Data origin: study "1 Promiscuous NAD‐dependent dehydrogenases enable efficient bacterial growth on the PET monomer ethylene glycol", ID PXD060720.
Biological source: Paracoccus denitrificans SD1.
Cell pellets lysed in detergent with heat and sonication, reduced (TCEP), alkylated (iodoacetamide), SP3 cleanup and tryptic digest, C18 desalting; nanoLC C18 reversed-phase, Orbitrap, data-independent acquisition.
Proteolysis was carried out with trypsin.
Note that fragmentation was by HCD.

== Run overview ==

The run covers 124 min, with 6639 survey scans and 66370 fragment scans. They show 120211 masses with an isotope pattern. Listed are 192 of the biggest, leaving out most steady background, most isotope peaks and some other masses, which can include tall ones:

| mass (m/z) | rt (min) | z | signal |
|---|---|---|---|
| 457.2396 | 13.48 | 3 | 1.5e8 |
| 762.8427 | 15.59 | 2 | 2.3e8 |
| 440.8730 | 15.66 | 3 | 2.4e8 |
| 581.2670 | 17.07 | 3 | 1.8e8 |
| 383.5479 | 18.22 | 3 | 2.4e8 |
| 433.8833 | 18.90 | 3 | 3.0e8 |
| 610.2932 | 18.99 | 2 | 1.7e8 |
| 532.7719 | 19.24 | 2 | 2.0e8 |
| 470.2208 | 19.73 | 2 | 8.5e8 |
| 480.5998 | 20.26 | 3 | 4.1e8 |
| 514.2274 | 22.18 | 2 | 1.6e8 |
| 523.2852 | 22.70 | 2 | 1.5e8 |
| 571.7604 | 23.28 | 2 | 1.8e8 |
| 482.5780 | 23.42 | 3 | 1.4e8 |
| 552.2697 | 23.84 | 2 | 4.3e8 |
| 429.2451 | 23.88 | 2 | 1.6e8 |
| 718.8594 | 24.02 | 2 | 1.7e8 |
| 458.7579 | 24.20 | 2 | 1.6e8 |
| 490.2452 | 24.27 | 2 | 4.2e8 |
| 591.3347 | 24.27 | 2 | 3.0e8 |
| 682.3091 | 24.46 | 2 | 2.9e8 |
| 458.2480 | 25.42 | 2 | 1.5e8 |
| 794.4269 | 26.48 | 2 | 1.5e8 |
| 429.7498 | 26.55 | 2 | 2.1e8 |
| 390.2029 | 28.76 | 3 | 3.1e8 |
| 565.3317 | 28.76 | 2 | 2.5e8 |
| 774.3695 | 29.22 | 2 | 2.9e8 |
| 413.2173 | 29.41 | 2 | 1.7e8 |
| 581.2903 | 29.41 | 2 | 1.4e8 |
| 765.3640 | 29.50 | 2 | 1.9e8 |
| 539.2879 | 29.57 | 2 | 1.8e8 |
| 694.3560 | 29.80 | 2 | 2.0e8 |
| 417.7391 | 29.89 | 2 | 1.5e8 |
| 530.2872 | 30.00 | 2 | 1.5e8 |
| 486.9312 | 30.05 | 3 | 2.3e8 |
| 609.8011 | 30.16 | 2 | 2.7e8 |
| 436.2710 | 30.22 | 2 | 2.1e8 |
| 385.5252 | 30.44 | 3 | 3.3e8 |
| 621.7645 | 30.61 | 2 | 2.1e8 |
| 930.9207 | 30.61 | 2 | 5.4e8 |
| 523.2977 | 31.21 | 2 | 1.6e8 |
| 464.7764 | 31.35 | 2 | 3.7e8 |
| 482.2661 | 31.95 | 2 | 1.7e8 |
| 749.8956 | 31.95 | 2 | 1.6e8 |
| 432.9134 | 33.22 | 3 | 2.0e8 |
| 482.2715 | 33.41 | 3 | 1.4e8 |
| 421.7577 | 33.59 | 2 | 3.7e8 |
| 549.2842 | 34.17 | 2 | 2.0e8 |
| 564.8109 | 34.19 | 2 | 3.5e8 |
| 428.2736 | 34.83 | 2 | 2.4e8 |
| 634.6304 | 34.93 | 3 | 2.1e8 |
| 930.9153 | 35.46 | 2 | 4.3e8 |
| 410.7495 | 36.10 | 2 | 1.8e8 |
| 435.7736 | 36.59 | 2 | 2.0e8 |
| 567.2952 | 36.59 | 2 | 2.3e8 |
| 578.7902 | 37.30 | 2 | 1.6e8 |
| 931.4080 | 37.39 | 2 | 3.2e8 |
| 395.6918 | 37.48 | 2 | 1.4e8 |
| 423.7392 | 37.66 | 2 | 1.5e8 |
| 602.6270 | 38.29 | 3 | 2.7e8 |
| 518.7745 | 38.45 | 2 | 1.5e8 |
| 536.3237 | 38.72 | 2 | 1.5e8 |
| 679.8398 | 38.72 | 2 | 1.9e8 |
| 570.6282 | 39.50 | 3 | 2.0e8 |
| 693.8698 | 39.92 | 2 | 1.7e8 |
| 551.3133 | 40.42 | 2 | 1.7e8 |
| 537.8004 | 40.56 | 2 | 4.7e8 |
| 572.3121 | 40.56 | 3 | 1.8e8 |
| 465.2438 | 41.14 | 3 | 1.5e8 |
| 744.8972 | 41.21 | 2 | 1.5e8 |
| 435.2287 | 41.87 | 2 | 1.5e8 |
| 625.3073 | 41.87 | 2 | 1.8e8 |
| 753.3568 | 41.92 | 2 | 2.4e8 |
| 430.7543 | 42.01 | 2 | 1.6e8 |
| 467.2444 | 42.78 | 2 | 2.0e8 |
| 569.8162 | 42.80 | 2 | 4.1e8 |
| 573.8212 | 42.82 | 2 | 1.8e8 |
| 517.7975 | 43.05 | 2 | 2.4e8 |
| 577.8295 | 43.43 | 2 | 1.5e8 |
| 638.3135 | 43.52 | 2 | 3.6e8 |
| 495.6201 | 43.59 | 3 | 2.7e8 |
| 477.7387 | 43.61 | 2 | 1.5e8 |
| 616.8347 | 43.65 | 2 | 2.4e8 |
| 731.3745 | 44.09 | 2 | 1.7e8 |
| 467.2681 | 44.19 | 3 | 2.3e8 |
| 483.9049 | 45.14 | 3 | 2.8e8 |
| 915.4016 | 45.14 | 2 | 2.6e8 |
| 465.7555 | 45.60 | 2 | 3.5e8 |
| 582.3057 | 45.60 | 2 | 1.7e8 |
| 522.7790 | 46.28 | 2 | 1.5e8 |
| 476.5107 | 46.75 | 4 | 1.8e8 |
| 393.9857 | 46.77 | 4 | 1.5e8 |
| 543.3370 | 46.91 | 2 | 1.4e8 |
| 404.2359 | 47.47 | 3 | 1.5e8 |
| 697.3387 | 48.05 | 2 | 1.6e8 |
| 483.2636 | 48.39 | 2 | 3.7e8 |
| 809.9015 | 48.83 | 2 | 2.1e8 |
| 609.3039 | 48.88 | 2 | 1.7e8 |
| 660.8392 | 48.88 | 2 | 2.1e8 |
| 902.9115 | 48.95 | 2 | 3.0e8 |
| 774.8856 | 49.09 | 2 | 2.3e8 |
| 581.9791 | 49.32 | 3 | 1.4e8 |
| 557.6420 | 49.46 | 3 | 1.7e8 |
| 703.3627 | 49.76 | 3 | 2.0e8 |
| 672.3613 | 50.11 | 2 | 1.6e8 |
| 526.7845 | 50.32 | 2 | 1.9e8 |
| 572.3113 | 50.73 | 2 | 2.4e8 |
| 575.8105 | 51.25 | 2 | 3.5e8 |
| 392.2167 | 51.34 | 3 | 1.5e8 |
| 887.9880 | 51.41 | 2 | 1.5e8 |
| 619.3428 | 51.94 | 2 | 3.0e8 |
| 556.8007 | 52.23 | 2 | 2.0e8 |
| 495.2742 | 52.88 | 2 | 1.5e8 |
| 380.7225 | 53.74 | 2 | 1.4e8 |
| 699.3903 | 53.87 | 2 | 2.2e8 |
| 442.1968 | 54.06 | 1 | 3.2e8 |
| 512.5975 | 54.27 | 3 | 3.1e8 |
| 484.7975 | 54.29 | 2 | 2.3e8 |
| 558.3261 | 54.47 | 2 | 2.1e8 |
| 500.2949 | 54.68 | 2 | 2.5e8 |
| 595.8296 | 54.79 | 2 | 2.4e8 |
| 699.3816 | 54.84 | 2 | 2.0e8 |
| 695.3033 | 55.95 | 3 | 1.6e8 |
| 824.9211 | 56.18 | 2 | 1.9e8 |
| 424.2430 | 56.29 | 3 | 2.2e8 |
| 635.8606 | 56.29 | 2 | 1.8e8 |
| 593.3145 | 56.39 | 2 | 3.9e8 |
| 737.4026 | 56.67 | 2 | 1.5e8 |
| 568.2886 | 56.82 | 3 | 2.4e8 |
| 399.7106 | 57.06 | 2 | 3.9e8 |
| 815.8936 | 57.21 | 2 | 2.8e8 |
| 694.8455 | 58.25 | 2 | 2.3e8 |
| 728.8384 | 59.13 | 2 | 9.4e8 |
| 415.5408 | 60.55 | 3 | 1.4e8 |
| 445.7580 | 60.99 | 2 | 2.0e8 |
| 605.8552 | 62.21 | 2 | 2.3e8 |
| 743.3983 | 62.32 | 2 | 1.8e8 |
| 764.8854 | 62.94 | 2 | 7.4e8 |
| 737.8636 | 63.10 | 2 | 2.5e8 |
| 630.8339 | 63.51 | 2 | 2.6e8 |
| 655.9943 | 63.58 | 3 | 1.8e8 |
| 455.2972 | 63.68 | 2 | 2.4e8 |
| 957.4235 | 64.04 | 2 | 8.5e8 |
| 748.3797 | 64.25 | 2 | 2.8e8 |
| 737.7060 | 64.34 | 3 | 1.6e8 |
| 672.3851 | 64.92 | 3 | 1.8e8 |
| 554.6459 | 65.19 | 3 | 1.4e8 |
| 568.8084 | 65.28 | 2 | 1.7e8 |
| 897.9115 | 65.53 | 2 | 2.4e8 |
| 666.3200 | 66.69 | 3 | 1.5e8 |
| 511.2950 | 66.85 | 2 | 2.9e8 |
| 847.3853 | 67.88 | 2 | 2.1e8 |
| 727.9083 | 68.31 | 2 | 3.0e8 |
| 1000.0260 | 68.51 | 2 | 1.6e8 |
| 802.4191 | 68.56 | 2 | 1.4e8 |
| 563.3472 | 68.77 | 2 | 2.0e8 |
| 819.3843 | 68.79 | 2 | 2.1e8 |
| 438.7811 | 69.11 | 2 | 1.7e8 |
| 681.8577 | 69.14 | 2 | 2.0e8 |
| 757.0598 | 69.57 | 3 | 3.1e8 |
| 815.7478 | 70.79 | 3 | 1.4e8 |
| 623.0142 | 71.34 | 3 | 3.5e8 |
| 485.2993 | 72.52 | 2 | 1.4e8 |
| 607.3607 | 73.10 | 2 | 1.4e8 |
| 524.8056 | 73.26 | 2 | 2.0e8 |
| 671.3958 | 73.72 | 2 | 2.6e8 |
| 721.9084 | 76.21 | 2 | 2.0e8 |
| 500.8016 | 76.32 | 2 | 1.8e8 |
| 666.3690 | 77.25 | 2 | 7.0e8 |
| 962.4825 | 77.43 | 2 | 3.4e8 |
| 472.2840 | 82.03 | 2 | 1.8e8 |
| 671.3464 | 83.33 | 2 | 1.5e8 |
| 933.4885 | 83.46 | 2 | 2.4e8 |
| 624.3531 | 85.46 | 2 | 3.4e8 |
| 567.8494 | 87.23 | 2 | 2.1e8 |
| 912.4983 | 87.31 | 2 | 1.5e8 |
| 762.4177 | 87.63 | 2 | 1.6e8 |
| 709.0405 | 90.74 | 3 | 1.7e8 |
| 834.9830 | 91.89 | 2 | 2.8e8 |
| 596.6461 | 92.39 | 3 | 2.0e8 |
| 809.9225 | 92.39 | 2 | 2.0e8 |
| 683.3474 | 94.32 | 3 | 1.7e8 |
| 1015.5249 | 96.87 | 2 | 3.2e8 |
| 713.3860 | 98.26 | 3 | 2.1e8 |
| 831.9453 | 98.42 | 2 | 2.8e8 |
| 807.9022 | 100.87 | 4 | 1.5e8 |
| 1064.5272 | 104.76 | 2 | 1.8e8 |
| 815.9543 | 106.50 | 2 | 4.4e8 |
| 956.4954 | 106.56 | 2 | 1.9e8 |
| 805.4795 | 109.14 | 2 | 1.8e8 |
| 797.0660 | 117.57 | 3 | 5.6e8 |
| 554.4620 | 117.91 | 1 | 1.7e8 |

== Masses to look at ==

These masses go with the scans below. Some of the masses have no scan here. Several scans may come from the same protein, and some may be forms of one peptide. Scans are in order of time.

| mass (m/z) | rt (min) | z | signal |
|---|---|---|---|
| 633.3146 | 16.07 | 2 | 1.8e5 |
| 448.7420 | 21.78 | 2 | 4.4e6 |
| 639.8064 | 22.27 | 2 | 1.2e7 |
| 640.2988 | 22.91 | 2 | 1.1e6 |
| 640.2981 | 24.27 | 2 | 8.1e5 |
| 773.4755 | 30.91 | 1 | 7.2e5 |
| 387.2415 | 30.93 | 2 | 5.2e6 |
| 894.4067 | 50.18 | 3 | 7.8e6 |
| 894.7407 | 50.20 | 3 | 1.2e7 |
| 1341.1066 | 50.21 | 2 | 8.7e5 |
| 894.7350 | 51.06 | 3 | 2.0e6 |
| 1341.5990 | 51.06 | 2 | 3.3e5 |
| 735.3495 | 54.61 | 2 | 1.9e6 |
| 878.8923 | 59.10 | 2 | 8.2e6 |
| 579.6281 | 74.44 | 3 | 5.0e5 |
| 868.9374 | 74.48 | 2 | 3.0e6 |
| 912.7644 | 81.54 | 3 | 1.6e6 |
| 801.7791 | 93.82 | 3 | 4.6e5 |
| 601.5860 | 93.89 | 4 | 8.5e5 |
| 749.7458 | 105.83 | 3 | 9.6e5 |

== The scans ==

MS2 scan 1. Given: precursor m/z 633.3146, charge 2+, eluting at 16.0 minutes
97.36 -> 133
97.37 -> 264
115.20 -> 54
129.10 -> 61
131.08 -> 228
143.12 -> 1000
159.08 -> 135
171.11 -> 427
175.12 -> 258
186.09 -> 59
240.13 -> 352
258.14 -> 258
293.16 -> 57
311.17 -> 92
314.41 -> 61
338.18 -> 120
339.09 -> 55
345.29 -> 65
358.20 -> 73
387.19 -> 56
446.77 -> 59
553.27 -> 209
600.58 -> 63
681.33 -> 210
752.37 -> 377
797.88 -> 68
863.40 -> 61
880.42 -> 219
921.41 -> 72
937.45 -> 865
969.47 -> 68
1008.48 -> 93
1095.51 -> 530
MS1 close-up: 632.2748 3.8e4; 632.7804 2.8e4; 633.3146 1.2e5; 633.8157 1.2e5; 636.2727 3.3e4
Possible identities:
* GISAGQAQNTYR, probability 0.99
Fragment matches:
y(1) +R 175.12
y(2) +Y 338.18
y(4) +NT 553.27
y(5) +Q 681.33
y(6) +A 752.37
y(7) +Q 880.42
y(8) +G 937.45
y(9) +A 1008.48
y(10) +S 1095.51
b(2) +GI 171.11
b(3) +S 258.14
y(7)-NH3 863.40
b(3)-H2O 240.13
b(4)-H2O 311.17
a(2) 143.12
int SA-CO 131.08
int SA 159.08
int GQ 186.09

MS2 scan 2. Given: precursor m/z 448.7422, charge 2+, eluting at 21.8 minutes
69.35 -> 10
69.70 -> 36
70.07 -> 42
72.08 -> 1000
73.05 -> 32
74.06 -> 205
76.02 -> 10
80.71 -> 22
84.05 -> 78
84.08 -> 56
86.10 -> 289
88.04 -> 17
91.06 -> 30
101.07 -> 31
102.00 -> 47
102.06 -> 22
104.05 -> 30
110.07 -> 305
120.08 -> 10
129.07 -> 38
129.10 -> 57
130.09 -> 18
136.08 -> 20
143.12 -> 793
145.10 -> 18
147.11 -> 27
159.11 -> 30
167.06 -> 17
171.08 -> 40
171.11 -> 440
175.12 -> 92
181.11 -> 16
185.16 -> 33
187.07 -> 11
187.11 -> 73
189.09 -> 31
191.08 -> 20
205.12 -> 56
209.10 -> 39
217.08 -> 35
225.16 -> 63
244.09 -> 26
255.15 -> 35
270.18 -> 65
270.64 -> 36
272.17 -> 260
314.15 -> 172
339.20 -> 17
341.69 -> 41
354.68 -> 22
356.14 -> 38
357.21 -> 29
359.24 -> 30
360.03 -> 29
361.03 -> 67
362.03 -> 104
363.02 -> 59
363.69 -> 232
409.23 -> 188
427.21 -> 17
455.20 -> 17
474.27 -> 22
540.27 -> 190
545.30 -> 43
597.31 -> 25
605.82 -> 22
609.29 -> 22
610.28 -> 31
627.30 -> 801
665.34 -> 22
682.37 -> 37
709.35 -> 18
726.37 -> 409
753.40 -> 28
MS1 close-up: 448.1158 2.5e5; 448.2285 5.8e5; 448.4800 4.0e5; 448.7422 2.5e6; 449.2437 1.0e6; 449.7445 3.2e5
Possible identities:
* GLVSMHPR, probability 0.99
Fragment matches:
y(1) +R 175.12
y(2) +P 272.17
y(3) +H 409.23
y(4) +M 540.27
y(4)^2 270.64
y(5) +S 627.30
y(5)^2 314.15
y(6) +V 726.37
y(6)^2 363.69
b(2) +GL 171.11
b(3) +V 270.18
b(4) +S 357.21
y(2)-NH3 255.15
y(5)-H2O 609.29
y(5)-NH3 610.28
y(6)-NH3 709.35
y(6)-H2O^2 354.68
b(4)-H2O 339.20
a(2) 143.12
int VS-CO 159.11
int VS 187.11
int SMH 356.14
int VSMH 455.20
imm. P 70.07
imm. V 72.08
imm. L/I 86.10
imm. M 104.05
imm. H 110.07

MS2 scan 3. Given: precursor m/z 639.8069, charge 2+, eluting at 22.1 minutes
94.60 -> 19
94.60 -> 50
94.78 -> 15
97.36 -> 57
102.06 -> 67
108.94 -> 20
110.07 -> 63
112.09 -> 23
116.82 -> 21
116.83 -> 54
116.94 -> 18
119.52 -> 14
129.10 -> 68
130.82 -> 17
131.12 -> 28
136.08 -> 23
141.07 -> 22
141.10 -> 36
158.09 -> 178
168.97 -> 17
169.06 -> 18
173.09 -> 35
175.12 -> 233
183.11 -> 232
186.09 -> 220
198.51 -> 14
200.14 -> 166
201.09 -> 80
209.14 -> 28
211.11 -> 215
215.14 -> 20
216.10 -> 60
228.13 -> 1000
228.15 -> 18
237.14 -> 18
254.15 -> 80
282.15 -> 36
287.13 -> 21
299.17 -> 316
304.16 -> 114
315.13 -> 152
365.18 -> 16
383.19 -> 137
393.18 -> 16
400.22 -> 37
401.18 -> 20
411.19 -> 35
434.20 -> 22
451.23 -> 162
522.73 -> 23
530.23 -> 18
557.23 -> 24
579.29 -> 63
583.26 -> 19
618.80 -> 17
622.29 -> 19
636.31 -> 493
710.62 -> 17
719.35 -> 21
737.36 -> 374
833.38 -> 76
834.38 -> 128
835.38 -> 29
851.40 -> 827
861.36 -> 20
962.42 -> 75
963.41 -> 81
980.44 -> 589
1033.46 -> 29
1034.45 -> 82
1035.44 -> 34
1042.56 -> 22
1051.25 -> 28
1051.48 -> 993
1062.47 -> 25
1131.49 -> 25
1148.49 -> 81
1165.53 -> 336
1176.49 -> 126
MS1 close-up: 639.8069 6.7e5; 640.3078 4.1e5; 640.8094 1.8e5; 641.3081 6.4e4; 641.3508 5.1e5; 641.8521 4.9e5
Possible identities:
* INAENTGQFER, probability 0.99
Fragment matches:
y(1) +R 175.12
y(2) +E 304.16
y(3) +F 451.23
y(4) +Q 579.29
y(5) +G 636.31
y(6) +T 737.36
y(7) +N 851.40
y(8) +E 980.44
y(9) +A 1051.48
y(10) +N 1165.53
y(10)^2 583.26
b(2) +IN 228.13
b(3) +A 299.17
y(1)-NH3 158.09
y(2)-NH3 287.13
y(3)-NH3 434.20
y(6)-H2O 719.35
y(7)-H2O 833.38
y(8)-H2O 962.42
y(8)-NH3 963.41
y(9)-H2O 1033.46
y(9)-NH3 1034.45
y(10)-NH3 1148.49
b(2)-NH3 211.11
b(3)-NH3 282.15
b(4)-NH3 411.19
a(2) 200.14
int AE-CO 173.09
int NA 186.09
int AE 201.09
int NT 216.10
int NAE 315.13
int NTGQ 401.18
imm. E 102.06
imm. R-NH3 112.09

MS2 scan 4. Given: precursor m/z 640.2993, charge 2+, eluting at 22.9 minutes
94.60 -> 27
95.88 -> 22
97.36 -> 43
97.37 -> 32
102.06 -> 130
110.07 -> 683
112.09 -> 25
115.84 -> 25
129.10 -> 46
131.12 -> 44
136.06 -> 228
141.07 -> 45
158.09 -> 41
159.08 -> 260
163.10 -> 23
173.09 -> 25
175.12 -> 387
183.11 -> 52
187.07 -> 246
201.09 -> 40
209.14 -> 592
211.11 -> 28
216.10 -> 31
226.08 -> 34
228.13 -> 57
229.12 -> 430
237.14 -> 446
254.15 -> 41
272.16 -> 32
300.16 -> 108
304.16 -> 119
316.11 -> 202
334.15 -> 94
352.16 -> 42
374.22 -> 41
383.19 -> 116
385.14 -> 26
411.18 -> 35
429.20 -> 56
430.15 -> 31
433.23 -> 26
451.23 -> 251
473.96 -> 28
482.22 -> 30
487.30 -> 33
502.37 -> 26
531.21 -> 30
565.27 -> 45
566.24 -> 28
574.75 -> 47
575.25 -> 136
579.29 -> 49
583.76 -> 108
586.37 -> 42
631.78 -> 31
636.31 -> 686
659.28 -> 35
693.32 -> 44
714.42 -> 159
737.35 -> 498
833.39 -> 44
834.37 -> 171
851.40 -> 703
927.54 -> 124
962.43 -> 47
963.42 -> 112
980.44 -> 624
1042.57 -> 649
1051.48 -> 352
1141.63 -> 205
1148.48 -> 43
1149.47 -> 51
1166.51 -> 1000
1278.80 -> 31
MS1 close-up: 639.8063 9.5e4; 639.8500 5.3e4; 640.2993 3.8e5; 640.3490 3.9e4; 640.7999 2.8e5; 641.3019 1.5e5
Against scan 3, this peptide measures about 0.98 Da heavier. The peaks in common include scan 3's y(2), y(3), y(4), y(5), y(6), y(7), y(8) and y(9). Shifted by that mass, divided by the ion's charge: scan 3's b(2) to 229.12, b(3) to 300.16, y(10) to 1166.51, y(10)^2 to 583.76.
Possible identities:
* IN(+0.98)AENTGQFER, probability 0.99
Fragment matches:
y(1) +R 175.12
y(2) +E 304.16
y(3) +F 451.23
y(4) +Q 579.29
y(5) +G 636.31
y(6) +T 737.35
y(7) +N 851.40
y(8) +E 980.44
y(9) +A 1051.48
y(10) +N(+0.98) 1166.51
y(10)^2 583.76
b(2) +IN(+0.98) 229.12
b(3) +A 300.16
b(4) +E 429.20
y(1)-NH3 158.09
y(7)-H2O 833.39
y(7)-NH3 834.37
y(8)-H2O 962.43
y(8)-NH3 963.42
y(10)-NH3 1149.47
y(10)-H2O^2 574.75
y(10)-NH3^2 575.25
b(2)-H2O 211.11
b(4)-H2O 411.18
a(3) 272.16
int TG-H2O 141.07
int TG 159.08
int AE-CO 173.09
int N(+0.98)A 187.07
int AE 201.09
int NT 216.10
int N(+0.98)AE 316.11
int N(+0.98)AEN 430.15
imm. E 102.06
imm. R-NH3 112.09

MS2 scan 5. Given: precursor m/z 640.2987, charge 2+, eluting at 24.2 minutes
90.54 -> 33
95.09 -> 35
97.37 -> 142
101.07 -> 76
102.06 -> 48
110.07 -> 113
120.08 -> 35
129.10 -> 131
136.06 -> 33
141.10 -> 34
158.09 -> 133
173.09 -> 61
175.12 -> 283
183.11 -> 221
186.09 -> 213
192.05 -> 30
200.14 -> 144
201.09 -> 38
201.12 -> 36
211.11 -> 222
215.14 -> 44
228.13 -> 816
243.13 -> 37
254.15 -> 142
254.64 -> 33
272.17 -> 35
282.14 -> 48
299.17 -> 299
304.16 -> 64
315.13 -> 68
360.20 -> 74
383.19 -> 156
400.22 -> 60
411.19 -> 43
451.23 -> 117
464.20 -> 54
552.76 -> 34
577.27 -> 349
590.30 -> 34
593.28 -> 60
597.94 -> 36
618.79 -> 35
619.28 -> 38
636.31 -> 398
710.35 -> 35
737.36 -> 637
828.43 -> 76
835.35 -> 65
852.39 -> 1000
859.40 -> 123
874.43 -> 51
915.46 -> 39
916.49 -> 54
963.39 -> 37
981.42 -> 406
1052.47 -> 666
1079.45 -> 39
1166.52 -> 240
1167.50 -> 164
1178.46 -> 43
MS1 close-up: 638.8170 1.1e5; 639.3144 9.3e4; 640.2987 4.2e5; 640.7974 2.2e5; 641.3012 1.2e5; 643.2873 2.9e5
Same precursor as scan 4. A modification may sit on another residue here, which would move the fragments between the two sites. Recurring here: that scan's y(1), y(2), y(3), y(5), y(6) and y(10).
Possible identities:
* INAEN(+0.98)TGQFER, probability 0.99
Fragment matches:
y(1) +R 175.12
y(2) +E 304.16
y(3) +F 451.23
y(5) +GQ 636.31
y(6) +T 737.36
y(7) +N(+0.98) 852.39
y(8) +E 981.42
y(9) +A 1052.47
y(10) +N 1166.52
b(2) +IN 228.13
b(3) +A 299.17
y(1)-NH3 158.09
y(5)-NH3 619.28
y(7)-NH3 835.35
b(2)-NH3 211.11
b(3)-NH3 282.14
b(4)-NH3 411.19
a(2) 200.14
int AE-CO 173.09
int NA 186.09
int AE 201.09
int NAE 315.13
imm. Q 101.07
imm. E 102.06
imm. F 120.08

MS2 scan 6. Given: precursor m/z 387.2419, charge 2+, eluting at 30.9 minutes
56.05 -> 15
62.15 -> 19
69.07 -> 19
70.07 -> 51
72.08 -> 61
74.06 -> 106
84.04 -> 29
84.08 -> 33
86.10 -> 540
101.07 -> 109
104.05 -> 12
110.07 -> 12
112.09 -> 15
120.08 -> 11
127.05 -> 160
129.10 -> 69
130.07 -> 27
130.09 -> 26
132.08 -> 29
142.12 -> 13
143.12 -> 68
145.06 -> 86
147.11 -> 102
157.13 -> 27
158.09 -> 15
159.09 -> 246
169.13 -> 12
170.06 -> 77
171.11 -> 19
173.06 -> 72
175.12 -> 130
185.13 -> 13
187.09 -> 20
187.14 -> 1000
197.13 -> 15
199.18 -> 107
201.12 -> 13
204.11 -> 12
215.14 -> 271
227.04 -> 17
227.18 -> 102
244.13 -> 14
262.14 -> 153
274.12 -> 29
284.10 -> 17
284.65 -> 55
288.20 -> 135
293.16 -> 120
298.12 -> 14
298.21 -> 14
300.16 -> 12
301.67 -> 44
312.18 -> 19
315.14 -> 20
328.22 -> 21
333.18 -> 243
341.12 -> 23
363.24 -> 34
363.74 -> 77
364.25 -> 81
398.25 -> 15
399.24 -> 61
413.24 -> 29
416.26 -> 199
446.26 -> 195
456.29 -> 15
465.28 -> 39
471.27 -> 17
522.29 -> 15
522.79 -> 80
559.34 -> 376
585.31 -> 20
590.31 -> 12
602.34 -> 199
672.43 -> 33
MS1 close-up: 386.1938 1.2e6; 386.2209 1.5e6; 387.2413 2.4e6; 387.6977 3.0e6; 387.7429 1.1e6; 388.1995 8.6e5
Possible identities:
* TLIIADK, probability 0.99
Fragment matches:
y(1) +K 147.11
y(2) +D 262.14
y(3) +A 333.18
y(4) +I 446.26
y(5) +I 559.34
y(6) +L 672.43
b(2) +TL 215.14
b(3) +I 328.22
y(1)-H2O 129.10
y(1)-NH3 130.09
y(2)-H2O 244.13
b(2)-H2O 197.13
a(1) 74.06
a(2) 187.14
int IA-CO 157.13
int IA 185.13
int LI-CO 199.18
int LI 227.18
int IIA 298.21
int IAD 300.16
int IIAD 413.24
imm. K-NH3 84.08
imm. L/I 86.10

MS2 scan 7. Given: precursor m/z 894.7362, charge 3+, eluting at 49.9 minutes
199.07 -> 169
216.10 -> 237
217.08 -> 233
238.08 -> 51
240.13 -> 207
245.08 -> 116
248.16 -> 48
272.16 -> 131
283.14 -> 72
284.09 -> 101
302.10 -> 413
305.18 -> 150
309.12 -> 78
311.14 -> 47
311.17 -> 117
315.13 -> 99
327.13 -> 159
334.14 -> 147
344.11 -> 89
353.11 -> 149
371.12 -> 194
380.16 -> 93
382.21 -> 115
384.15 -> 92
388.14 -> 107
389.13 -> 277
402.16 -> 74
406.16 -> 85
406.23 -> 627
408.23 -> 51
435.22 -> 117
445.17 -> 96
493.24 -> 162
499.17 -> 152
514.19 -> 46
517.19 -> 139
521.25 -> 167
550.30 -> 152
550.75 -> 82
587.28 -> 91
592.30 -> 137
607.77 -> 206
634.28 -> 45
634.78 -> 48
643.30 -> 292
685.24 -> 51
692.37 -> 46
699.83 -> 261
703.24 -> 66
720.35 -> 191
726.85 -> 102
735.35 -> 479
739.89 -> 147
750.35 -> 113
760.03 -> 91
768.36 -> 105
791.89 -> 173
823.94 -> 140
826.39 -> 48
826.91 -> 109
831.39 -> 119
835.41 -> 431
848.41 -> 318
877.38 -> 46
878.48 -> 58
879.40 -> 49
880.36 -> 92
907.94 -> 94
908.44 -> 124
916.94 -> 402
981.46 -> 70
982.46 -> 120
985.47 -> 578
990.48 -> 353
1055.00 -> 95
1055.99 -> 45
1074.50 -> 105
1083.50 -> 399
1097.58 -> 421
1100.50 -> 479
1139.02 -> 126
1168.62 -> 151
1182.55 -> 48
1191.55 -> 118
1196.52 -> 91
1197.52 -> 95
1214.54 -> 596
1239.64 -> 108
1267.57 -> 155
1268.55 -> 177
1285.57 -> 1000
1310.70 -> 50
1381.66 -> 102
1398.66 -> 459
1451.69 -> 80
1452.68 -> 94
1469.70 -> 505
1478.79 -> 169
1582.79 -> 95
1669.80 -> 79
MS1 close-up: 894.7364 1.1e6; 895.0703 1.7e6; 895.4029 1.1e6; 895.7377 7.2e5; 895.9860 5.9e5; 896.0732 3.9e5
Possible identities:
* GDESQGEFYSIAIANN(+0.98)HQQADTGTK, probability 0.98
Fragment matches:
y(2) +TK 248.16
y(3) +G 305.18
y(4) +T 406.23
y(5) +D 521.25
y(6) +A 592.30
y(7) +Q 720.35
y(8) +Q 848.41
y(9) +H 985.47
y(9)^2 493.24
y(10) +N(+0.98) 1100.50
y(10)^2 550.75
y(11) +N 1214.54
y(11)^2 607.77
y(12) +A 1285.57
y(12)^2 643.30
y(13) +I 1398.66
y(13)^2 699.83
y(14) +A 1469.70
y(14)^2 735.35
y(15) +I 1582.79
y(15)^2 791.89
y(16) +S 1669.80
y(16)^2 835.41
y(17)^2 +Y 916.94
y(18)^2 +F 990.48
y(19)^2 +E 1055.00
y(20)^2 +G 1083.50
b(3) +GDE 302.10
b(4) +S 389.13
b(5) +Q 517.19
b(24)^2 1268.55
y(8)-NH3 831.39
y(11)-H2O 1196.52
y(11)-NH3 1197.52
y(12)-H2O 1267.57
y(12)-H2O^2 634.28
y(12)-NH3^2 634.78
y(14)-H2O 1451.69
y(14)-NH3 1452.68
y(17)-H2O^2 907.94
y(17)-NH3^2 908.44
y(18)-H2O^2 981.46
y(20)-H2O^2 1074.50
y(21)-NH3^2 1139.02
y(22)-NH3^2 1182.55
b(3)-H2O 284.09
b(4)-H2O 371.12
b(5)-H2O 499.17
b(7)-H2O 685.24
int ES-H2O 199.07
int SQ 216.10
int ES 217.08
int DE 245.08
int SIA 272.16
int FY-CO 283.14
int FY 311.14
int QGE 315.13
int GEF 334.14
int ESQG 402.16
int YSIA 435.22

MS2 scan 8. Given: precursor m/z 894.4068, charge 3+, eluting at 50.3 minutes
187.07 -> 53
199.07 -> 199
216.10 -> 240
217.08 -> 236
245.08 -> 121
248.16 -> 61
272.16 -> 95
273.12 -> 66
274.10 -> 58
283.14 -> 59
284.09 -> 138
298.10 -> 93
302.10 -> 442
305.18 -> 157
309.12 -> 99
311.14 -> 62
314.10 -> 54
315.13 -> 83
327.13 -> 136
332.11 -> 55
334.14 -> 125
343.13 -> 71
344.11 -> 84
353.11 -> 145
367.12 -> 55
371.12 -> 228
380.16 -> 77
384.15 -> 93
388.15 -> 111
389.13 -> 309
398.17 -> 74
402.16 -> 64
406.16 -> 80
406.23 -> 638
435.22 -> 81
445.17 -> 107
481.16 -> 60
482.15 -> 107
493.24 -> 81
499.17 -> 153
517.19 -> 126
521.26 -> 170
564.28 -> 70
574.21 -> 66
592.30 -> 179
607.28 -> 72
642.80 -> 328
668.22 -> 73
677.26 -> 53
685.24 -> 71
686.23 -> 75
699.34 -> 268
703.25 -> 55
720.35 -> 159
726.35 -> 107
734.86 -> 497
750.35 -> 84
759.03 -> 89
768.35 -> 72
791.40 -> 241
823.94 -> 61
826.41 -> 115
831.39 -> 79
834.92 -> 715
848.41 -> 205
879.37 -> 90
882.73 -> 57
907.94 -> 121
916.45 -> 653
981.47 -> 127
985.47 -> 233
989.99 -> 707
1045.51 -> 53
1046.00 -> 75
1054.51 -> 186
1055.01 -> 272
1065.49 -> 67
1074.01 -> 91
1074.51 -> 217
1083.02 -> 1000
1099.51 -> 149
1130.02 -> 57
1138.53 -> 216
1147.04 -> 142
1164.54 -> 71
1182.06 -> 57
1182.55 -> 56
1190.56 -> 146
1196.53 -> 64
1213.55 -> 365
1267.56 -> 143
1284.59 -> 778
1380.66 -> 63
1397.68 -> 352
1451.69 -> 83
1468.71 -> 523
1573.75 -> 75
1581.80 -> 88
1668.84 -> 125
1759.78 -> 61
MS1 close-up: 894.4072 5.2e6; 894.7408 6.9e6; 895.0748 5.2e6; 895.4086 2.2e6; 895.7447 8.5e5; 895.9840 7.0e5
Compared with scan 7, this peptide measures about 0.99 Da lighter. The peaks in common include scan 7's y(3), y(4), y(5), y(6), y(7), y(8), y(9) and y(9)^2. Shifted by that mass, divided by the ion's charge: scan 7's y(10) to 1099.51, y(11) to 1213.55, y(11)^2 to 607.28, y(12) to 1284.59, y(12)^2 to 642.80.
Possible identities:
* GDESQGEFYSIAIANNHQQADTGTK, probability 0.99
Fragment matches:
y(2) +TK 248.16
y(3) +G 305.18
y(4) +T 406.23
y(5) +D 521.26
y(6) +A 592.30
y(7) +Q 720.35
y(8) +Q 848.41
y(9) +H 985.47
y(9)^2 493.24
y(10) +N 1099.51
y(11) +N 1213.55
y(11)^2 607.28
y(12) +A 1284.59
y(12)^2 642.80
y(13) +I 1397.68
y(13)^2 699.34
y(14) +A 1468.71
y(14)^2 734.86
y(15) +I 1581.80
y(15)^2 791.40
y(16) +S 1668.84
y(16)^2 834.92
y(17)^2 +Y 916.45
y(18)^2 +F 989.99
y(19)^2 +E 1054.51
y(20)^2 +G 1083.02
y(21)^2 +Q 1147.04
y(22)^2 +S 1190.56
b(3) +GDE 302.10
b(4) +S 389.13
b(5) +Q 517.19
b(6) +G 574.21
b(7) +E 703.25
y(8)-NH3 831.39
y(11)-NH3 1196.53
y(12)-NH3 1267.56
y(13)-NH3 1380.66
y(14)-NH3 1451.69
y(14)-NH3^2 726.35
y(16)-NH3^2 826.41
y(17)-NH3^2 907.94
y(18)-NH3^2 981.47
y(19)-NH3^2 1046.00
y(20)-H2O^2 1074.01
y(20)-NH3^2 1074.51
y(21)-NH3^2 1138.53
b(3)-H2O 284.09
b(4)-H2O 371.12
b(5)-H2O 499.17
b(7)-H2O 685.24
b(7)-NH3 686.23
a(3) 274.10
int GE 187.07
int ES-H2O 199.07
int SQ 216.10
int ES 217.08
int DE 245.08
int SIA 272.16
int SQG 273.12
int FY-CO 283.14
int FY 311.14
int DES-H2O 314.10
int QGE 315.13
int DES 332.11
int GEF 334.14
int FYS-H2O 380.16
int FYS 398.17
int ESQG 402.16
int YSIA 435.22
y(19)^2 M+1 1055.01

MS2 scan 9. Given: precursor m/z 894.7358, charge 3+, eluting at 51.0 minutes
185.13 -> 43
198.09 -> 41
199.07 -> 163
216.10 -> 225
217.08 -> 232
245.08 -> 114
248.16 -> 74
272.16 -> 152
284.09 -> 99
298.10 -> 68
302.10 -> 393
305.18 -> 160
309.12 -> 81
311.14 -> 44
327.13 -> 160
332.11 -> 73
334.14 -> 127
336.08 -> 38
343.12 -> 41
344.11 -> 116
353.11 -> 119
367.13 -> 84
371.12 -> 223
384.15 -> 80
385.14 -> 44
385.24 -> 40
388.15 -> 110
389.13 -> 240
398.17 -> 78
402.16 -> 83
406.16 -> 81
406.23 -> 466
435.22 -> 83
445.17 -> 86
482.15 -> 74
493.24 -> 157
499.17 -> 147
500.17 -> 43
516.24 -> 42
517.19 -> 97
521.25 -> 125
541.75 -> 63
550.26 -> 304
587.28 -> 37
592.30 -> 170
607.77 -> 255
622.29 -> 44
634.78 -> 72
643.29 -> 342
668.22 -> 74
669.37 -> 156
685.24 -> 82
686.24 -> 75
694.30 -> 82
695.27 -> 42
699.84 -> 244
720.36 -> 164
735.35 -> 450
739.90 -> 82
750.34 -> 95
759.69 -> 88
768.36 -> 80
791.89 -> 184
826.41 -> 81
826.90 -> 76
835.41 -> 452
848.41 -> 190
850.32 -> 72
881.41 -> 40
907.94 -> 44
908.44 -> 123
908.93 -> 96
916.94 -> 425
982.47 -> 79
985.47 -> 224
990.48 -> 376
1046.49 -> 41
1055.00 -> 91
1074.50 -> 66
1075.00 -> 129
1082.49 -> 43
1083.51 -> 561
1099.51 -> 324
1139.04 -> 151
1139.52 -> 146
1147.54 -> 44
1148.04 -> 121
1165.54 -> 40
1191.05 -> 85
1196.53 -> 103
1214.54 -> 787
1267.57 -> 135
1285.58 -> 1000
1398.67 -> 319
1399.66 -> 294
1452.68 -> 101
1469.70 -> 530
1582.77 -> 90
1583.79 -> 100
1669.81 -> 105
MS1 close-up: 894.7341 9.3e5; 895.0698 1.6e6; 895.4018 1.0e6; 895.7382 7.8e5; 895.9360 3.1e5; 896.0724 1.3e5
Same precursor as scan 7. A modification may sit on another residue here, which would move the fragments between the two sites. Shared peaks include scan 7's y(15), y(15)^2, y(16), y(16)^2, y(17)^2, y(18)^2, y(19)^2 and y(20)^2.
Possible identities:
* GDESQGEFYSIAIAN(+0.98)NHQQADTGTK, probability 0.99
Fragment matches:
y(2) +TK 248.16
y(3) +G 305.18
y(4) +T 406.23
y(5) +D 521.25
y(6) +A 592.30
y(7) +Q 720.36
y(8) +Q 848.41
y(9) +H 985.47
y(9)^2 493.24
y(10) +N 1099.51
y(10)^2 550.26
y(11) +N(+0.98) 1214.54
y(11)^2 607.77
y(12) +A 1285.58
y(12)^2 643.29
y(13) +I 1398.67
y(13)^2 699.84
y(14) +A 1469.70
y(14)^2 735.35
y(15) +I 1582.77
y(15)^2 791.89
y(16) +S 1669.81
y(16)^2 835.41
y(17)^2 +Y 916.94
y(18)^2 +F 990.48
y(19)^2 +E 1055.00
y(20)^2 +G 1083.51
y(21)^2 +Q 1147.54
y(22)^2 +S 1191.05
b(3) +GDE 302.10
b(4) +S 389.13
b(5) +Q 517.19
b(8) +GEF 850.32
y(10)-NH3 1082.49
y(10)-NH3^2 541.75
y(11)-H2O 1196.53
y(12)-H2O 1267.57
y(12)-NH3^2 634.78
y(14)-NH3 1452.68
y(16)-H2O^2 826.41
y(16)-NH3^2 826.90
y(17)-H2O^2 907.94
y(19)-NH3^2 1046.49
y(20)-H2O^2 1074.50
y(20)-NH3^2 1075.00
y(21)-NH3^2 1139.04
b(3)-H2O 284.09
b(4)-H2O 371.12
b(5)-H2O 499.17
b(7)-H2O 685.24
int IA 185.13
int SQ-H2O 198.09
int ES-H2O 199.07
int SQ 216.10
int ES 217.08
int DE 245.08
int SIA 272.16
int FY 311.14
int DES 332.11
int GEF 334.14
int SIAI 385.24
int FYS 398.17
int ESQG 402.16
int YSIA 435.22
y(15) M+1 1583.79

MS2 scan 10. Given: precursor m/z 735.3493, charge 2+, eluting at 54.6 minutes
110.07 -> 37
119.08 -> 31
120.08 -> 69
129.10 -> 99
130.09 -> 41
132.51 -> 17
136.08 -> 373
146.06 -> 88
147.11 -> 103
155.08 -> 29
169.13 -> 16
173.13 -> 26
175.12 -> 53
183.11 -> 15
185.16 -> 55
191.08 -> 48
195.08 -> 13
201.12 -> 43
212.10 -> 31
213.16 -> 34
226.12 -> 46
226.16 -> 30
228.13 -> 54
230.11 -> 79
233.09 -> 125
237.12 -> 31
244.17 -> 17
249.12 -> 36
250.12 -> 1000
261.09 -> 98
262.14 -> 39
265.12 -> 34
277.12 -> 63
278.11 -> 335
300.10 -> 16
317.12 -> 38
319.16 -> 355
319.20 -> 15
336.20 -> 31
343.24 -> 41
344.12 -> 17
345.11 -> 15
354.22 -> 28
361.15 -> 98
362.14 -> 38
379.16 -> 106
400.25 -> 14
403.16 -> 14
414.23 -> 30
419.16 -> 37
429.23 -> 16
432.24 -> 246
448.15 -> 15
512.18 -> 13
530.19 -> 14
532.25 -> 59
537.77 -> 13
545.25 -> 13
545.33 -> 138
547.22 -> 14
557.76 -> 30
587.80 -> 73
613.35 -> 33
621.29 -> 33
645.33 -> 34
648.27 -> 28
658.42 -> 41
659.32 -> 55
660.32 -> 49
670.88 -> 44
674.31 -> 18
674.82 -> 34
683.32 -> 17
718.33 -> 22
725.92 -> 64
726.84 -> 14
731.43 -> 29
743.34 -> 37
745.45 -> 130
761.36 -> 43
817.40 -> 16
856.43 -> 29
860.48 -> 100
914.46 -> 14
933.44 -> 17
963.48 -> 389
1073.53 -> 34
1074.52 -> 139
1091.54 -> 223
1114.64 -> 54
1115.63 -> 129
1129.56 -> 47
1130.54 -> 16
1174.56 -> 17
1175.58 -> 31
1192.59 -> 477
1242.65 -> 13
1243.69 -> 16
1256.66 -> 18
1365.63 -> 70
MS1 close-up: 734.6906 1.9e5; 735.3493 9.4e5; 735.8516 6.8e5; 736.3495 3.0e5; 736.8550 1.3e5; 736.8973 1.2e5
Possible identities:
* NYTQCDSLLIGDK, probability 0.90
Fragment matches:
y(1) +K 147.11
y(2) +D 262.14
y(3) +G 319.16
y(4) +I 432.24
y(5) +L 545.33
y(6) +L 658.42
y(7) +S 745.45
y(8) +D 860.48
y(9) +C 963.48
y(10) +Q 1091.54
y(11) +T 1192.59
b(2) +NY 278.11
b(3) +T 379.16
y(1)-H2O 129.10
y(1)-NH3 130.09
y(4)-H2O 414.23
y(10)-H2O 1073.53
y(10)-NH3 1074.52
y(11)-H2O^2 587.80
b(2)-NH3 261.09
b(3)-H2O 361.15
b(3)-NH3 362.14
a(2) 250.12
precursor-NH3^2 726.84
int SL-CO 173.13
int SL-H2O 183.11
int SL 201.12
int TQ-H2O 212.10
int TQ 230.11
int YT-CO 237.12
int YT 265.12
int CDSL 419.16
int DSLL 429.23
int TQCD 448.15
imm. Y 136.08

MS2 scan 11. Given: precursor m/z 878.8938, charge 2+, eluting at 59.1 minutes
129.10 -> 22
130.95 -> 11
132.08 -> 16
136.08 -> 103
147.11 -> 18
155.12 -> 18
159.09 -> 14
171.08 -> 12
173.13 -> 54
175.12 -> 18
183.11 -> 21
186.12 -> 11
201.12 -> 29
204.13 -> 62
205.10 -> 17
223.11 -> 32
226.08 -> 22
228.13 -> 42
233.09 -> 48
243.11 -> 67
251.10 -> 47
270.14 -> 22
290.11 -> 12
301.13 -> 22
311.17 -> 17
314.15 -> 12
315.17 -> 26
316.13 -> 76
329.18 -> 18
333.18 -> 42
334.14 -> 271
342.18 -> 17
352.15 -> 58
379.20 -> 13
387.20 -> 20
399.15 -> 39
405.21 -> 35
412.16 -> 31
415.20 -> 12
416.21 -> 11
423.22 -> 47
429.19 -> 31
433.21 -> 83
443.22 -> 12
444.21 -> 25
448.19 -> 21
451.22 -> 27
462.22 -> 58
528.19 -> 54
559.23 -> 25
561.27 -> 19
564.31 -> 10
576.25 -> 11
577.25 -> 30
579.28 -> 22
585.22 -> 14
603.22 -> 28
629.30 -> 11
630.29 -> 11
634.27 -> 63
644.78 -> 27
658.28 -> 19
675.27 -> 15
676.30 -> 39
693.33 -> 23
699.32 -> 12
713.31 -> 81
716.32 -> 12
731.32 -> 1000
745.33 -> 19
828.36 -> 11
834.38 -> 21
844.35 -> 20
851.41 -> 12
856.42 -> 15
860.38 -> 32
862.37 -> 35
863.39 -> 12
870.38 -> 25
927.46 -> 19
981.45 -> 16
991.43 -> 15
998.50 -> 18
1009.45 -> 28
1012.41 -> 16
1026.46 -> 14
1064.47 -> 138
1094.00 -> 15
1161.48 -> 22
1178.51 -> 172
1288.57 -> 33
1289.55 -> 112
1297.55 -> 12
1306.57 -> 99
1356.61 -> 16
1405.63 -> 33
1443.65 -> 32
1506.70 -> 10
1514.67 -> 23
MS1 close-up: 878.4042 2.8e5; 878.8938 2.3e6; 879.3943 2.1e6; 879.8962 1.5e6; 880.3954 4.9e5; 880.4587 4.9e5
Possible identities:
* YSTVQNWFPGDEEGK, probability 0.99
Fragment matches:
y(1) +K 147.11
y(2) +G 204.13
y(3) +E 333.18
y(4) +E 462.22
y(5) +D 577.25
y(6) +G 634.27
y(7) +P 731.32
y(9) +WF 1064.47
y(10) +N 1178.51
y(11) +Q 1306.57
y(12) +V 1405.63
y(13) +T 1506.70
b(2) +YS 251.10
b(3) +T 352.15
b(4) +V 451.22
b(5) +Q 579.28
b(6) +N 693.33
b(8) +WF 1026.46
y(1)-H2O 129.10
y(2)-H2O 186.12
y(3)-H2O 315.17
y(4)-H2O 444.21
y(7)-H2O 713.31
y(8)-H2O 860.38
y(10)-NH3 1161.48
y(11)-H2O 1288.57
y(11)-NH3 1289.55
y(11)-H2O^2 644.78
y(13)-NH3^2 745.33
b(2)-H2O 233.09
b(3)-H2O 334.14
b(4)-H2O 433.21
b(5)-H2O 561.27
b(6)-NH3 676.30
b(7)-NH3 862.37
b(8)-NH3 1009.45
a(2) 223.11
a(4) 423.22
precursor-NH3^2 870.38
int TV-CO 173.13
int TV-H2O 183.11
int TV 201.12
int VQ 228.13
int QN 243.11
int NW 301.13
int TVQ-H2O 311.17
int TVQ 329.18
int VQN 342.18
int PGDE 399.15
int STVQ 416.21
int QNW 429.19
int TVQN 443.22
int PGDEE 528.19
int QNWF 576.25
int PGDEEG 585.22
imm. Y 136.08
imm. W 159.09

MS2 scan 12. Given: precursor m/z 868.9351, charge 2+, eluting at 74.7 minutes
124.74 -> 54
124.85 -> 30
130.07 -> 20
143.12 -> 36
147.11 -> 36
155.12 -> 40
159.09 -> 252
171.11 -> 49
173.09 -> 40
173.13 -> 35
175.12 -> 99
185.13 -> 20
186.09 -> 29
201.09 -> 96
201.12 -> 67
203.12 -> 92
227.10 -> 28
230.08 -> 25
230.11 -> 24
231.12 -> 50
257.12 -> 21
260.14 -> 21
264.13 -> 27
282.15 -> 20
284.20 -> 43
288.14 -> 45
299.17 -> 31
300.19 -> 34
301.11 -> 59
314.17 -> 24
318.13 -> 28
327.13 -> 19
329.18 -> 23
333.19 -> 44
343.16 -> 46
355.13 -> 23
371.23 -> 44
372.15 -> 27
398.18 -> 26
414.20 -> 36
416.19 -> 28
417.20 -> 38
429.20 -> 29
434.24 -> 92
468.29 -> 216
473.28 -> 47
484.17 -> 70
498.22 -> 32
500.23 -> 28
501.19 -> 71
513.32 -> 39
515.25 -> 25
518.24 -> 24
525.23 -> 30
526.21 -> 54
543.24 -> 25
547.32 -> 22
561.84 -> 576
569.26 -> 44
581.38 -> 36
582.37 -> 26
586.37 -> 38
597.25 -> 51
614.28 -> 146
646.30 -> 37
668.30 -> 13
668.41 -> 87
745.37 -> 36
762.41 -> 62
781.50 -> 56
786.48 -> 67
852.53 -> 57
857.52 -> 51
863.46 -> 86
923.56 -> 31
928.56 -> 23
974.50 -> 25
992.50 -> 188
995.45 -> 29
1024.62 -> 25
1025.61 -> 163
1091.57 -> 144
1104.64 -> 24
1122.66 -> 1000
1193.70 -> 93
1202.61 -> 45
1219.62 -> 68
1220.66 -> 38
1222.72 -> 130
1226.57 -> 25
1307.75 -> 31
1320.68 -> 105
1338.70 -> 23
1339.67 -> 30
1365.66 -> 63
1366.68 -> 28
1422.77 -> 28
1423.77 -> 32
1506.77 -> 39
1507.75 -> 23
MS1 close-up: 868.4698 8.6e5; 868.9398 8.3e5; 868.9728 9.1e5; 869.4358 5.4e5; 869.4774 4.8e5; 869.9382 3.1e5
Possible identities:
* VMWTQVETGSAITWK, probability 0.99
Fragment matches:
y(1) +K 147.11
y(2) +W 333.19
y(3) +T 434.24
y(4) +I 547.32
y(7) +GSA 762.41
y(8) +T 863.46
y(9) +E 992.50
y(10) +V 1091.57
y(11) +Q 1219.62
y(12) +T 1320.68
y(13) +W 1506.77
b(2) +VM 231.12
b(3) +W 417.20
b(4) +T 518.24
b(5) +Q 646.30
b(6) +V 745.37
y(9)-H2O 974.50
y(11)-NH3 1202.61
b(4)-H2O 500.23
a(2) 203.12
int TQV 329.18
int WTQ-H2O 398.18
int WTQ 416.19
imm. W 159.09
Looks chimeric with: AEIDNAPPAASLLGAAVR [z=2] - y(1) 175.12, b(2) 201.09, b(3) 314.17, b(4) 429.20, y(5) 473.28, b(5) 543.24, y(6) 586.37, b(6) 614.28, y(8) 786.48, y(9) 857.52, y(10) 928.56, y(11) 1025.61, y(12) 1122.66, y(13) 1193.70, y(14) 1307.75, y(15) 1422.77

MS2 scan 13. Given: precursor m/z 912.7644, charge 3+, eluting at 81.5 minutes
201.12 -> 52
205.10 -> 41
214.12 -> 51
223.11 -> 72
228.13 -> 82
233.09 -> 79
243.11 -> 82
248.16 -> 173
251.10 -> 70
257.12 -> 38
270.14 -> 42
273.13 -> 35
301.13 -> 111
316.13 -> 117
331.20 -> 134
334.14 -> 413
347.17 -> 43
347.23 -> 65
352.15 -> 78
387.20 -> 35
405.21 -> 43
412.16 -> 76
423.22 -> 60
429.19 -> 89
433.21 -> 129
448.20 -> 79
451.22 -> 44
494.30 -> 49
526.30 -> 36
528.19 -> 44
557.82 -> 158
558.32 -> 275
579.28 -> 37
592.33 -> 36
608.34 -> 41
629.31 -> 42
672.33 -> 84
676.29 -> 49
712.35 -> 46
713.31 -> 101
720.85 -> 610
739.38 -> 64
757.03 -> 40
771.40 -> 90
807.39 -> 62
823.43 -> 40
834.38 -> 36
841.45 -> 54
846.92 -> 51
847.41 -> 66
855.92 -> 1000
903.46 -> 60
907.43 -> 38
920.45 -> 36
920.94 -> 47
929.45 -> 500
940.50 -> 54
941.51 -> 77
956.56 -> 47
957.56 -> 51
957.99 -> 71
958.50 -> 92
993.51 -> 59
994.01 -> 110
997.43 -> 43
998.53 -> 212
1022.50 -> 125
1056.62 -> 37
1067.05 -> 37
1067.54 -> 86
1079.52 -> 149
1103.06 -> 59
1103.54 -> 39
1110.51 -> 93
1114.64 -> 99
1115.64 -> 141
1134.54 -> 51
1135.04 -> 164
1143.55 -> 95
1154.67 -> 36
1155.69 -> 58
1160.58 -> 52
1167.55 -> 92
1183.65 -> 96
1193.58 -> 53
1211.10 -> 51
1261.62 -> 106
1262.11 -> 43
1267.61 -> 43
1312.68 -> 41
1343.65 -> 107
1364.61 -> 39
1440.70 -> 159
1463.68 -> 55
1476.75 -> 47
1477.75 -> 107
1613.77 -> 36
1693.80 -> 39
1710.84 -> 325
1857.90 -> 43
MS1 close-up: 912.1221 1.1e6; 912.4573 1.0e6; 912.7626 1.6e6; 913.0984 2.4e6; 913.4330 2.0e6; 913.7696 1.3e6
Compared with scan 11, the neutral mass is about 979.50 Da heavier. Shared peaks include scan 11's b(2), b(3), b(4) and b(5). Moved by the same mass: that scan's y(2) to 1183.65 (y(11) here), y(3) to 1312.68 (y(12) here), y(6) to 1613.77 (y(15) here), y(7) to 1710.84 (y(16) here).
Possible identities:
* YSTVQNWFPGDEEGKGGIYNFVTK, probability 0.99
Fragment matches:
y(2) +TK 248.16
y(3) +V 347.23
y(4) +F 494.30
y(5) +N 608.34
y(6) +Y 771.40
y(8) +GI 941.51
y(9) +G 998.53
y(11) +GK 1183.65
y(11)^2 592.33
y(12) +E 1312.68
y(15) +GDE 1613.77
y(15)^2 807.39
y(16) +P 1710.84
y(16)^2 855.92
y(17) +F 1857.90
y(17)^2 929.45
y(18)^2 +W 1022.50
y(19)^2 +N 1079.52
y(20)^2 +Q 1143.55
b(2) +YS 251.10
b(3) +T 352.15
b(4) +V 451.22
b(5) +Q 579.28
y(13)-H2O^2 712.35
y(16)-NH3 1693.80
y(16)-H2O^2 846.92
y(16)-NH3^2 847.41
y(17)-H2O^2 920.45
y(17)-NH3^2 920.94
y(20)-H2O^2 1134.54
y(20)-NH3^2 1135.04
b(2)-H2O 233.09
b(3)-H2O 334.14
b(4)-H2O 433.21
b(6)-NH3 676.29
a(2) 223.11
a(4) 423.22
int TV 201.12
int VQ 228.13
int QN 243.11
int NW-CO 273.13
int NW 301.13
int QNW 429.19
int NWF 448.20
int PGDEE 528.19

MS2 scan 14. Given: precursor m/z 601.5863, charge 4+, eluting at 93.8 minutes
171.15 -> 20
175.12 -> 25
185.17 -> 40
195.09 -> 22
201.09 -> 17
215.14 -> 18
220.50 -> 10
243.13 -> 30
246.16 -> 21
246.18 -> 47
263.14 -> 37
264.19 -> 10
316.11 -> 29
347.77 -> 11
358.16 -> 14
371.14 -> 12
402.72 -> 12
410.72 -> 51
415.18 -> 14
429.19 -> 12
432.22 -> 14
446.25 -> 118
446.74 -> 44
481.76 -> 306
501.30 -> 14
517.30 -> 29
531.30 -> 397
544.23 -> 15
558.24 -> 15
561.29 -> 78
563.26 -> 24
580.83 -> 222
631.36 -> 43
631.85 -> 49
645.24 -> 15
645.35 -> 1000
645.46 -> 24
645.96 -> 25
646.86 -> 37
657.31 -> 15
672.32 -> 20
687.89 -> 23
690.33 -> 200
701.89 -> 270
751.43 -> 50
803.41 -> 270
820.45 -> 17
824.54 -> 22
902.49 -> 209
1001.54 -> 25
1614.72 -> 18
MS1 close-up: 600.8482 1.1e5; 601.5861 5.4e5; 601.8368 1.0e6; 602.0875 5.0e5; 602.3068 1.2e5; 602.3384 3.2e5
Possible identities:
* RDVAQLHAAVVEIVVLEDAEVK, probability 0.99
Fragment matches:
y(2) +VK 246.18
y(5) +DAE 561.29
y(6) +E 690.33
y(7) +L 803.41
y(8) +V 902.49
y(9) +V 1001.54
b(7)^2 410.72
b(9)^2 +AA 481.76
b(10)^2 +V 531.30
b(11)^2 +V 580.83
b(12)^2 +E 645.35
b(13)^2 +I 701.89
b(14)^2 +V 751.43
y(6)-H2O 672.32
int AE 201.09
int EI-CO 215.14
int EI 243.13
int EDA 316.11
int LED 358.16
int DAEV 415.18
int LEDA 429.19

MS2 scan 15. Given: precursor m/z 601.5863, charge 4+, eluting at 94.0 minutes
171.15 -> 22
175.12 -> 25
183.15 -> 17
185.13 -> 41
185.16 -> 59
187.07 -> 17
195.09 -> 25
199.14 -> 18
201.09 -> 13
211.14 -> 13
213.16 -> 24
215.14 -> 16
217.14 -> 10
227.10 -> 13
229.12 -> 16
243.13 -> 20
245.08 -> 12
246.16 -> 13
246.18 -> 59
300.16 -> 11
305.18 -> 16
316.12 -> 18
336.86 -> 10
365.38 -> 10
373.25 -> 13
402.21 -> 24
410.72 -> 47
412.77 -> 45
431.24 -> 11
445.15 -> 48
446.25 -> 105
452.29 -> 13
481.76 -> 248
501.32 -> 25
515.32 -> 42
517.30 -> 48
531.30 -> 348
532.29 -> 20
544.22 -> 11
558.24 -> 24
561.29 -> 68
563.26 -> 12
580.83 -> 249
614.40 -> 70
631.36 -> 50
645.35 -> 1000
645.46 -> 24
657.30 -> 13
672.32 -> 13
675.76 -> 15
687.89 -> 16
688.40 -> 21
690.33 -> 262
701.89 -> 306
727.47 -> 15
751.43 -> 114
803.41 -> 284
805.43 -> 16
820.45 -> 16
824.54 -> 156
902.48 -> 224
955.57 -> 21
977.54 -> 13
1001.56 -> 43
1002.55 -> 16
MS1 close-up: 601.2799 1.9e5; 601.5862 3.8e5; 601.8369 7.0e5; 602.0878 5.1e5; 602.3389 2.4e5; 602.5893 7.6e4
The same precursor as scan 14 and at about the same time. The peaks in common include scan 14's b(13)^2, b(14)^2, y(2), y(5), y(6), y(7), y(8) and y(9).
Possible identities:
* RDVAQLHAAVVEIVVLEDAEVK, probability 0.99
Fragment matches:
y(2) +VK 246.18
y(5) +DAE 561.29
y(6) +E 690.33
y(7) +L 803.41
y(7)^2 402.21
y(8) +V 902.48
y(9) +V 1001.56
b(7) 820.45
b(7)^2 410.72
b(8)^2 +A 446.25
b(9)^2 +A 481.76
b(10)^2 +V 531.30
b(11)^2 +V 580.83
b(12)^2 +E 645.35
b(13)^2 +I 701.89
b(14)^2 +V 751.43
y(6)-H2O 672.32
int VV-CO 171.15
int IV-CO 185.16
int DA 187.07
int VV 199.14
int AE 201.09
int IV 213.16
int EI-CO 215.14
int VE 229.12
int EI 243.13
int ED 245.08
int AEV 300.16
int EDA 316.12
int EDAE 445.15

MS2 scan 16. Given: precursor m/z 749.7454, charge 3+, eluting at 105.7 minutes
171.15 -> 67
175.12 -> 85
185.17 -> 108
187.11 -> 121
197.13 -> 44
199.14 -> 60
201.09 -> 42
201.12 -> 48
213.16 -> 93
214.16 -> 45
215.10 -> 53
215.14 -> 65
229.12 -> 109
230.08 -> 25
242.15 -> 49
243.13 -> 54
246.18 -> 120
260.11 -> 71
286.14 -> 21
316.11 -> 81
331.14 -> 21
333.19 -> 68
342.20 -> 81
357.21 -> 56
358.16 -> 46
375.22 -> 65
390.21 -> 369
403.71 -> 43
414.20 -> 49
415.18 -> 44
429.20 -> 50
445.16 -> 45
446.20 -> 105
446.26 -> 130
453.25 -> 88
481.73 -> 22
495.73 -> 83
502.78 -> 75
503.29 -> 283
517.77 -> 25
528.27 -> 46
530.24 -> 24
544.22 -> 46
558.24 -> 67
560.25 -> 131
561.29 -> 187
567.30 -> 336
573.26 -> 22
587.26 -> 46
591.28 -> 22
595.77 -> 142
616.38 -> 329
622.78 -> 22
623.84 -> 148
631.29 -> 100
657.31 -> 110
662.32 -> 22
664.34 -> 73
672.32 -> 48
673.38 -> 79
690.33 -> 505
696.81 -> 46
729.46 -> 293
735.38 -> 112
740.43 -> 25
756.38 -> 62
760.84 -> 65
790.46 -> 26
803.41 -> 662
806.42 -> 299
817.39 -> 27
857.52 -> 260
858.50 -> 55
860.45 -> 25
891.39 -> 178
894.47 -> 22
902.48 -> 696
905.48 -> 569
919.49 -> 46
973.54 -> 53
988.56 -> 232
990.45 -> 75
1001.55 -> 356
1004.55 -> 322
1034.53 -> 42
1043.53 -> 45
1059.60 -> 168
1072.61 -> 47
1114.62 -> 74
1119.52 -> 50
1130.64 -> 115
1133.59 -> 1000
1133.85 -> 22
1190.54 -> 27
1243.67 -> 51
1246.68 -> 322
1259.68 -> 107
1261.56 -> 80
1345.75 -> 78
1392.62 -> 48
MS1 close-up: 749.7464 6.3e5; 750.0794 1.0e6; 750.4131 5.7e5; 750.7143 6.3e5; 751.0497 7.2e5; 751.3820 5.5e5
Relative to scan 14, the neutral mass is about 156.10 Da lighter. The peaks in common include that scan's y(2), y(5), y(6), y(7), y(8) and y(9). Shifted by that mass, divided by the ion's charge: scan 14's b(9)^2 to 403.71 (b(8)^2 here), b(10)^2 to 453.25 (b(9)^2 here), b(11)^2 to 502.78 (b(10)^2 here), b(12)^2 to 567.30 (b(11)^2 here), b(13)^2 to 623.84 (b(12)^2 here).
Possible identities:
* DVAQLHAAVVEIVVLEDAEVK, probability 0.99
Fragment matches:
y(2) +VK 246.18
y(3) +E 375.22
y(4) +A 446.26
y(5) +D 561.29
y(6) +E 690.33
y(7) +L 803.41
y(8) +V 902.48
y(9) +V 1001.55
y(11) +EI 1243.67
b(2) +DV 215.10
b(3) +A 286.14
b(4) +Q 414.20
b(6) +LH 664.34
b(7) +A 735.38
b(8) +A 806.42
b(8)^2 403.71
b(9) +V 905.48
b(9)^2 453.25
b(10) +V 1004.55
b(10)^2 502.78
b(11) +E 1133.59
b(11)^2 567.30
b(12) +I 1246.68
b(12)^2 623.84
b(13) +V 1345.75
b(13)^2 673.38
y(3)-H2O 357.21
y(6)-H2O 672.32
a(2) 187.11
int VV-CO 171.15
int IV-CO 185.17
int VV 199.14
int AE 201.09
int VE-CO 201.12
int IV 213.16
int QL-CO 214.16
int EI-CO 215.14
int VE 229.12
int QL 242.15
int EI 243.13
int EDA 316.11
int VEI 342.20
int LED 358.16
int DAEV 415.18
int LEDA 429.20
int EDAE 445.16
Looks chimeric with: M(+15.99)KDLSANDVEAAMQIILGSAR [z=3] - y(1) 175.12, y(3) 333.19, y(4) 390.21, y(5) 503.29, b(5) 591.28, y(6) 616.38, b(6) 662.32, y(7) 729.46, y(8) 857.52, b(8) 891.39, y(9) 988.56, b(9) 990.45, y(10) 1059.60, y(11) 1130.64, b(11) 1190.54, y(12) 1259.68, b(13) 1392.62

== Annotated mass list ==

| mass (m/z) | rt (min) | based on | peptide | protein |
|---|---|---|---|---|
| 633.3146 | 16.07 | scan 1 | GISAGQAQNTYR | Iron-regulated ABC transporter membrane component SufB (A1B936) |
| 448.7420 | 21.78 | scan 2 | GLVSMHPR | Iron-regulated ABC transporter membrane component SufB (A1B936) |
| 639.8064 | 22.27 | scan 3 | INAENTGQFER | Iron-regulated ABC transporter membrane component SufB (A1B936) |
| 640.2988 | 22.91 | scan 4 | IN(+0.98)AENTGQFER | Iron-regulated ABC transporter membrane component SufB (A1B936) |
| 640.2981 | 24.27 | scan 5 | INAEN(+0.98)TGQFER | Iron-regulated ABC transporter membrane component SufB (A1B936) |
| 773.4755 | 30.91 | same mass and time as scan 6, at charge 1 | TLIIADK | Iron-regulated ABC transporter membrane component SufB (A1B936) |
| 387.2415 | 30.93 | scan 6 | TLIIADK | Iron-regulated ABC transporter membrane component SufB (A1B936) |
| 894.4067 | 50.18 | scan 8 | GDESQGEFYSIAIANNHQQADTGTK | Iron-regulated ABC transporter membrane component SufB (A1B936) |
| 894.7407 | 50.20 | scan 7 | GDESQGEFYSIAIANN(+0.98)HQQADTGTK | Iron-regulated ABC transporter membrane component SufB (A1B936) |
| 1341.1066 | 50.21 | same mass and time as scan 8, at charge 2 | GDESQGEFYSIAIANNHQQADTGTK | Iron-regulated ABC transporter membrane component SufB (A1B936) |
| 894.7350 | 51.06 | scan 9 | GDESQGEFYSIAIAN(+0.98)NHQQADTGTK | Iron-regulated ABC transporter membrane component SufB (A1B936) |
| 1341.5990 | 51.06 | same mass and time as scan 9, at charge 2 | GDESQGEFYSIAIAN(+0.98)NHQQADTGTK | Iron-regulated ABC transporter membrane component SufB (A1B936) |
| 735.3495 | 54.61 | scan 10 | NYTQCDSLLIGDK | Iron-regulated ABC transporter membrane component SufB (A1B936) |
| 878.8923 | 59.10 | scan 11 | YSTVQNWFPGDEEGK | Iron-regulated ABC transporter membrane component SufB (A1B936) |
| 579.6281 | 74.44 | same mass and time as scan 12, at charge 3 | VMWTQVETGSAITWK | Iron-regulated ABC transporter membrane component SufB (A1B936) |
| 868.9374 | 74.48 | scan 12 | VMWTQVETGSAITWK | Iron-regulated ABC transporter membrane component SufB (A1B936) |
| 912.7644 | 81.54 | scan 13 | YSTVQNWFPGDEEGKGGIYNFVTK | Iron-regulated ABC transporter membrane component SufB (A1B936) |
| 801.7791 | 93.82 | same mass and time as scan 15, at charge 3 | RDVAQLHAAVVEIVVLEDAEVK | Iron-regulated ABC transporter membrane component SufB (A1B936) |
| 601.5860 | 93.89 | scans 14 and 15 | RDVAQLHAAVVEIVVLEDAEVK | Iron-regulated ABC transporter membrane component SufB (A1B936) |
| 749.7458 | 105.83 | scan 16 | DVAQLHAAVVEIVVLEDAEVK | Iron-regulated ABC transporter membrane component SufB (A1B936) |

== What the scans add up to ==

- Scans 1, 2, 3, 4, 5, 6, 7, 8, 9, 10, 11, 12, 13, 14, 15 and 16: 11 peptides of Iron-regulated ABC transporter membrane component SufB (Pden_3964, A1B936). These scans cover residues 239-256, 271-316, 327-341, 349-373, 389-408 and 414-426 of its 508 residues.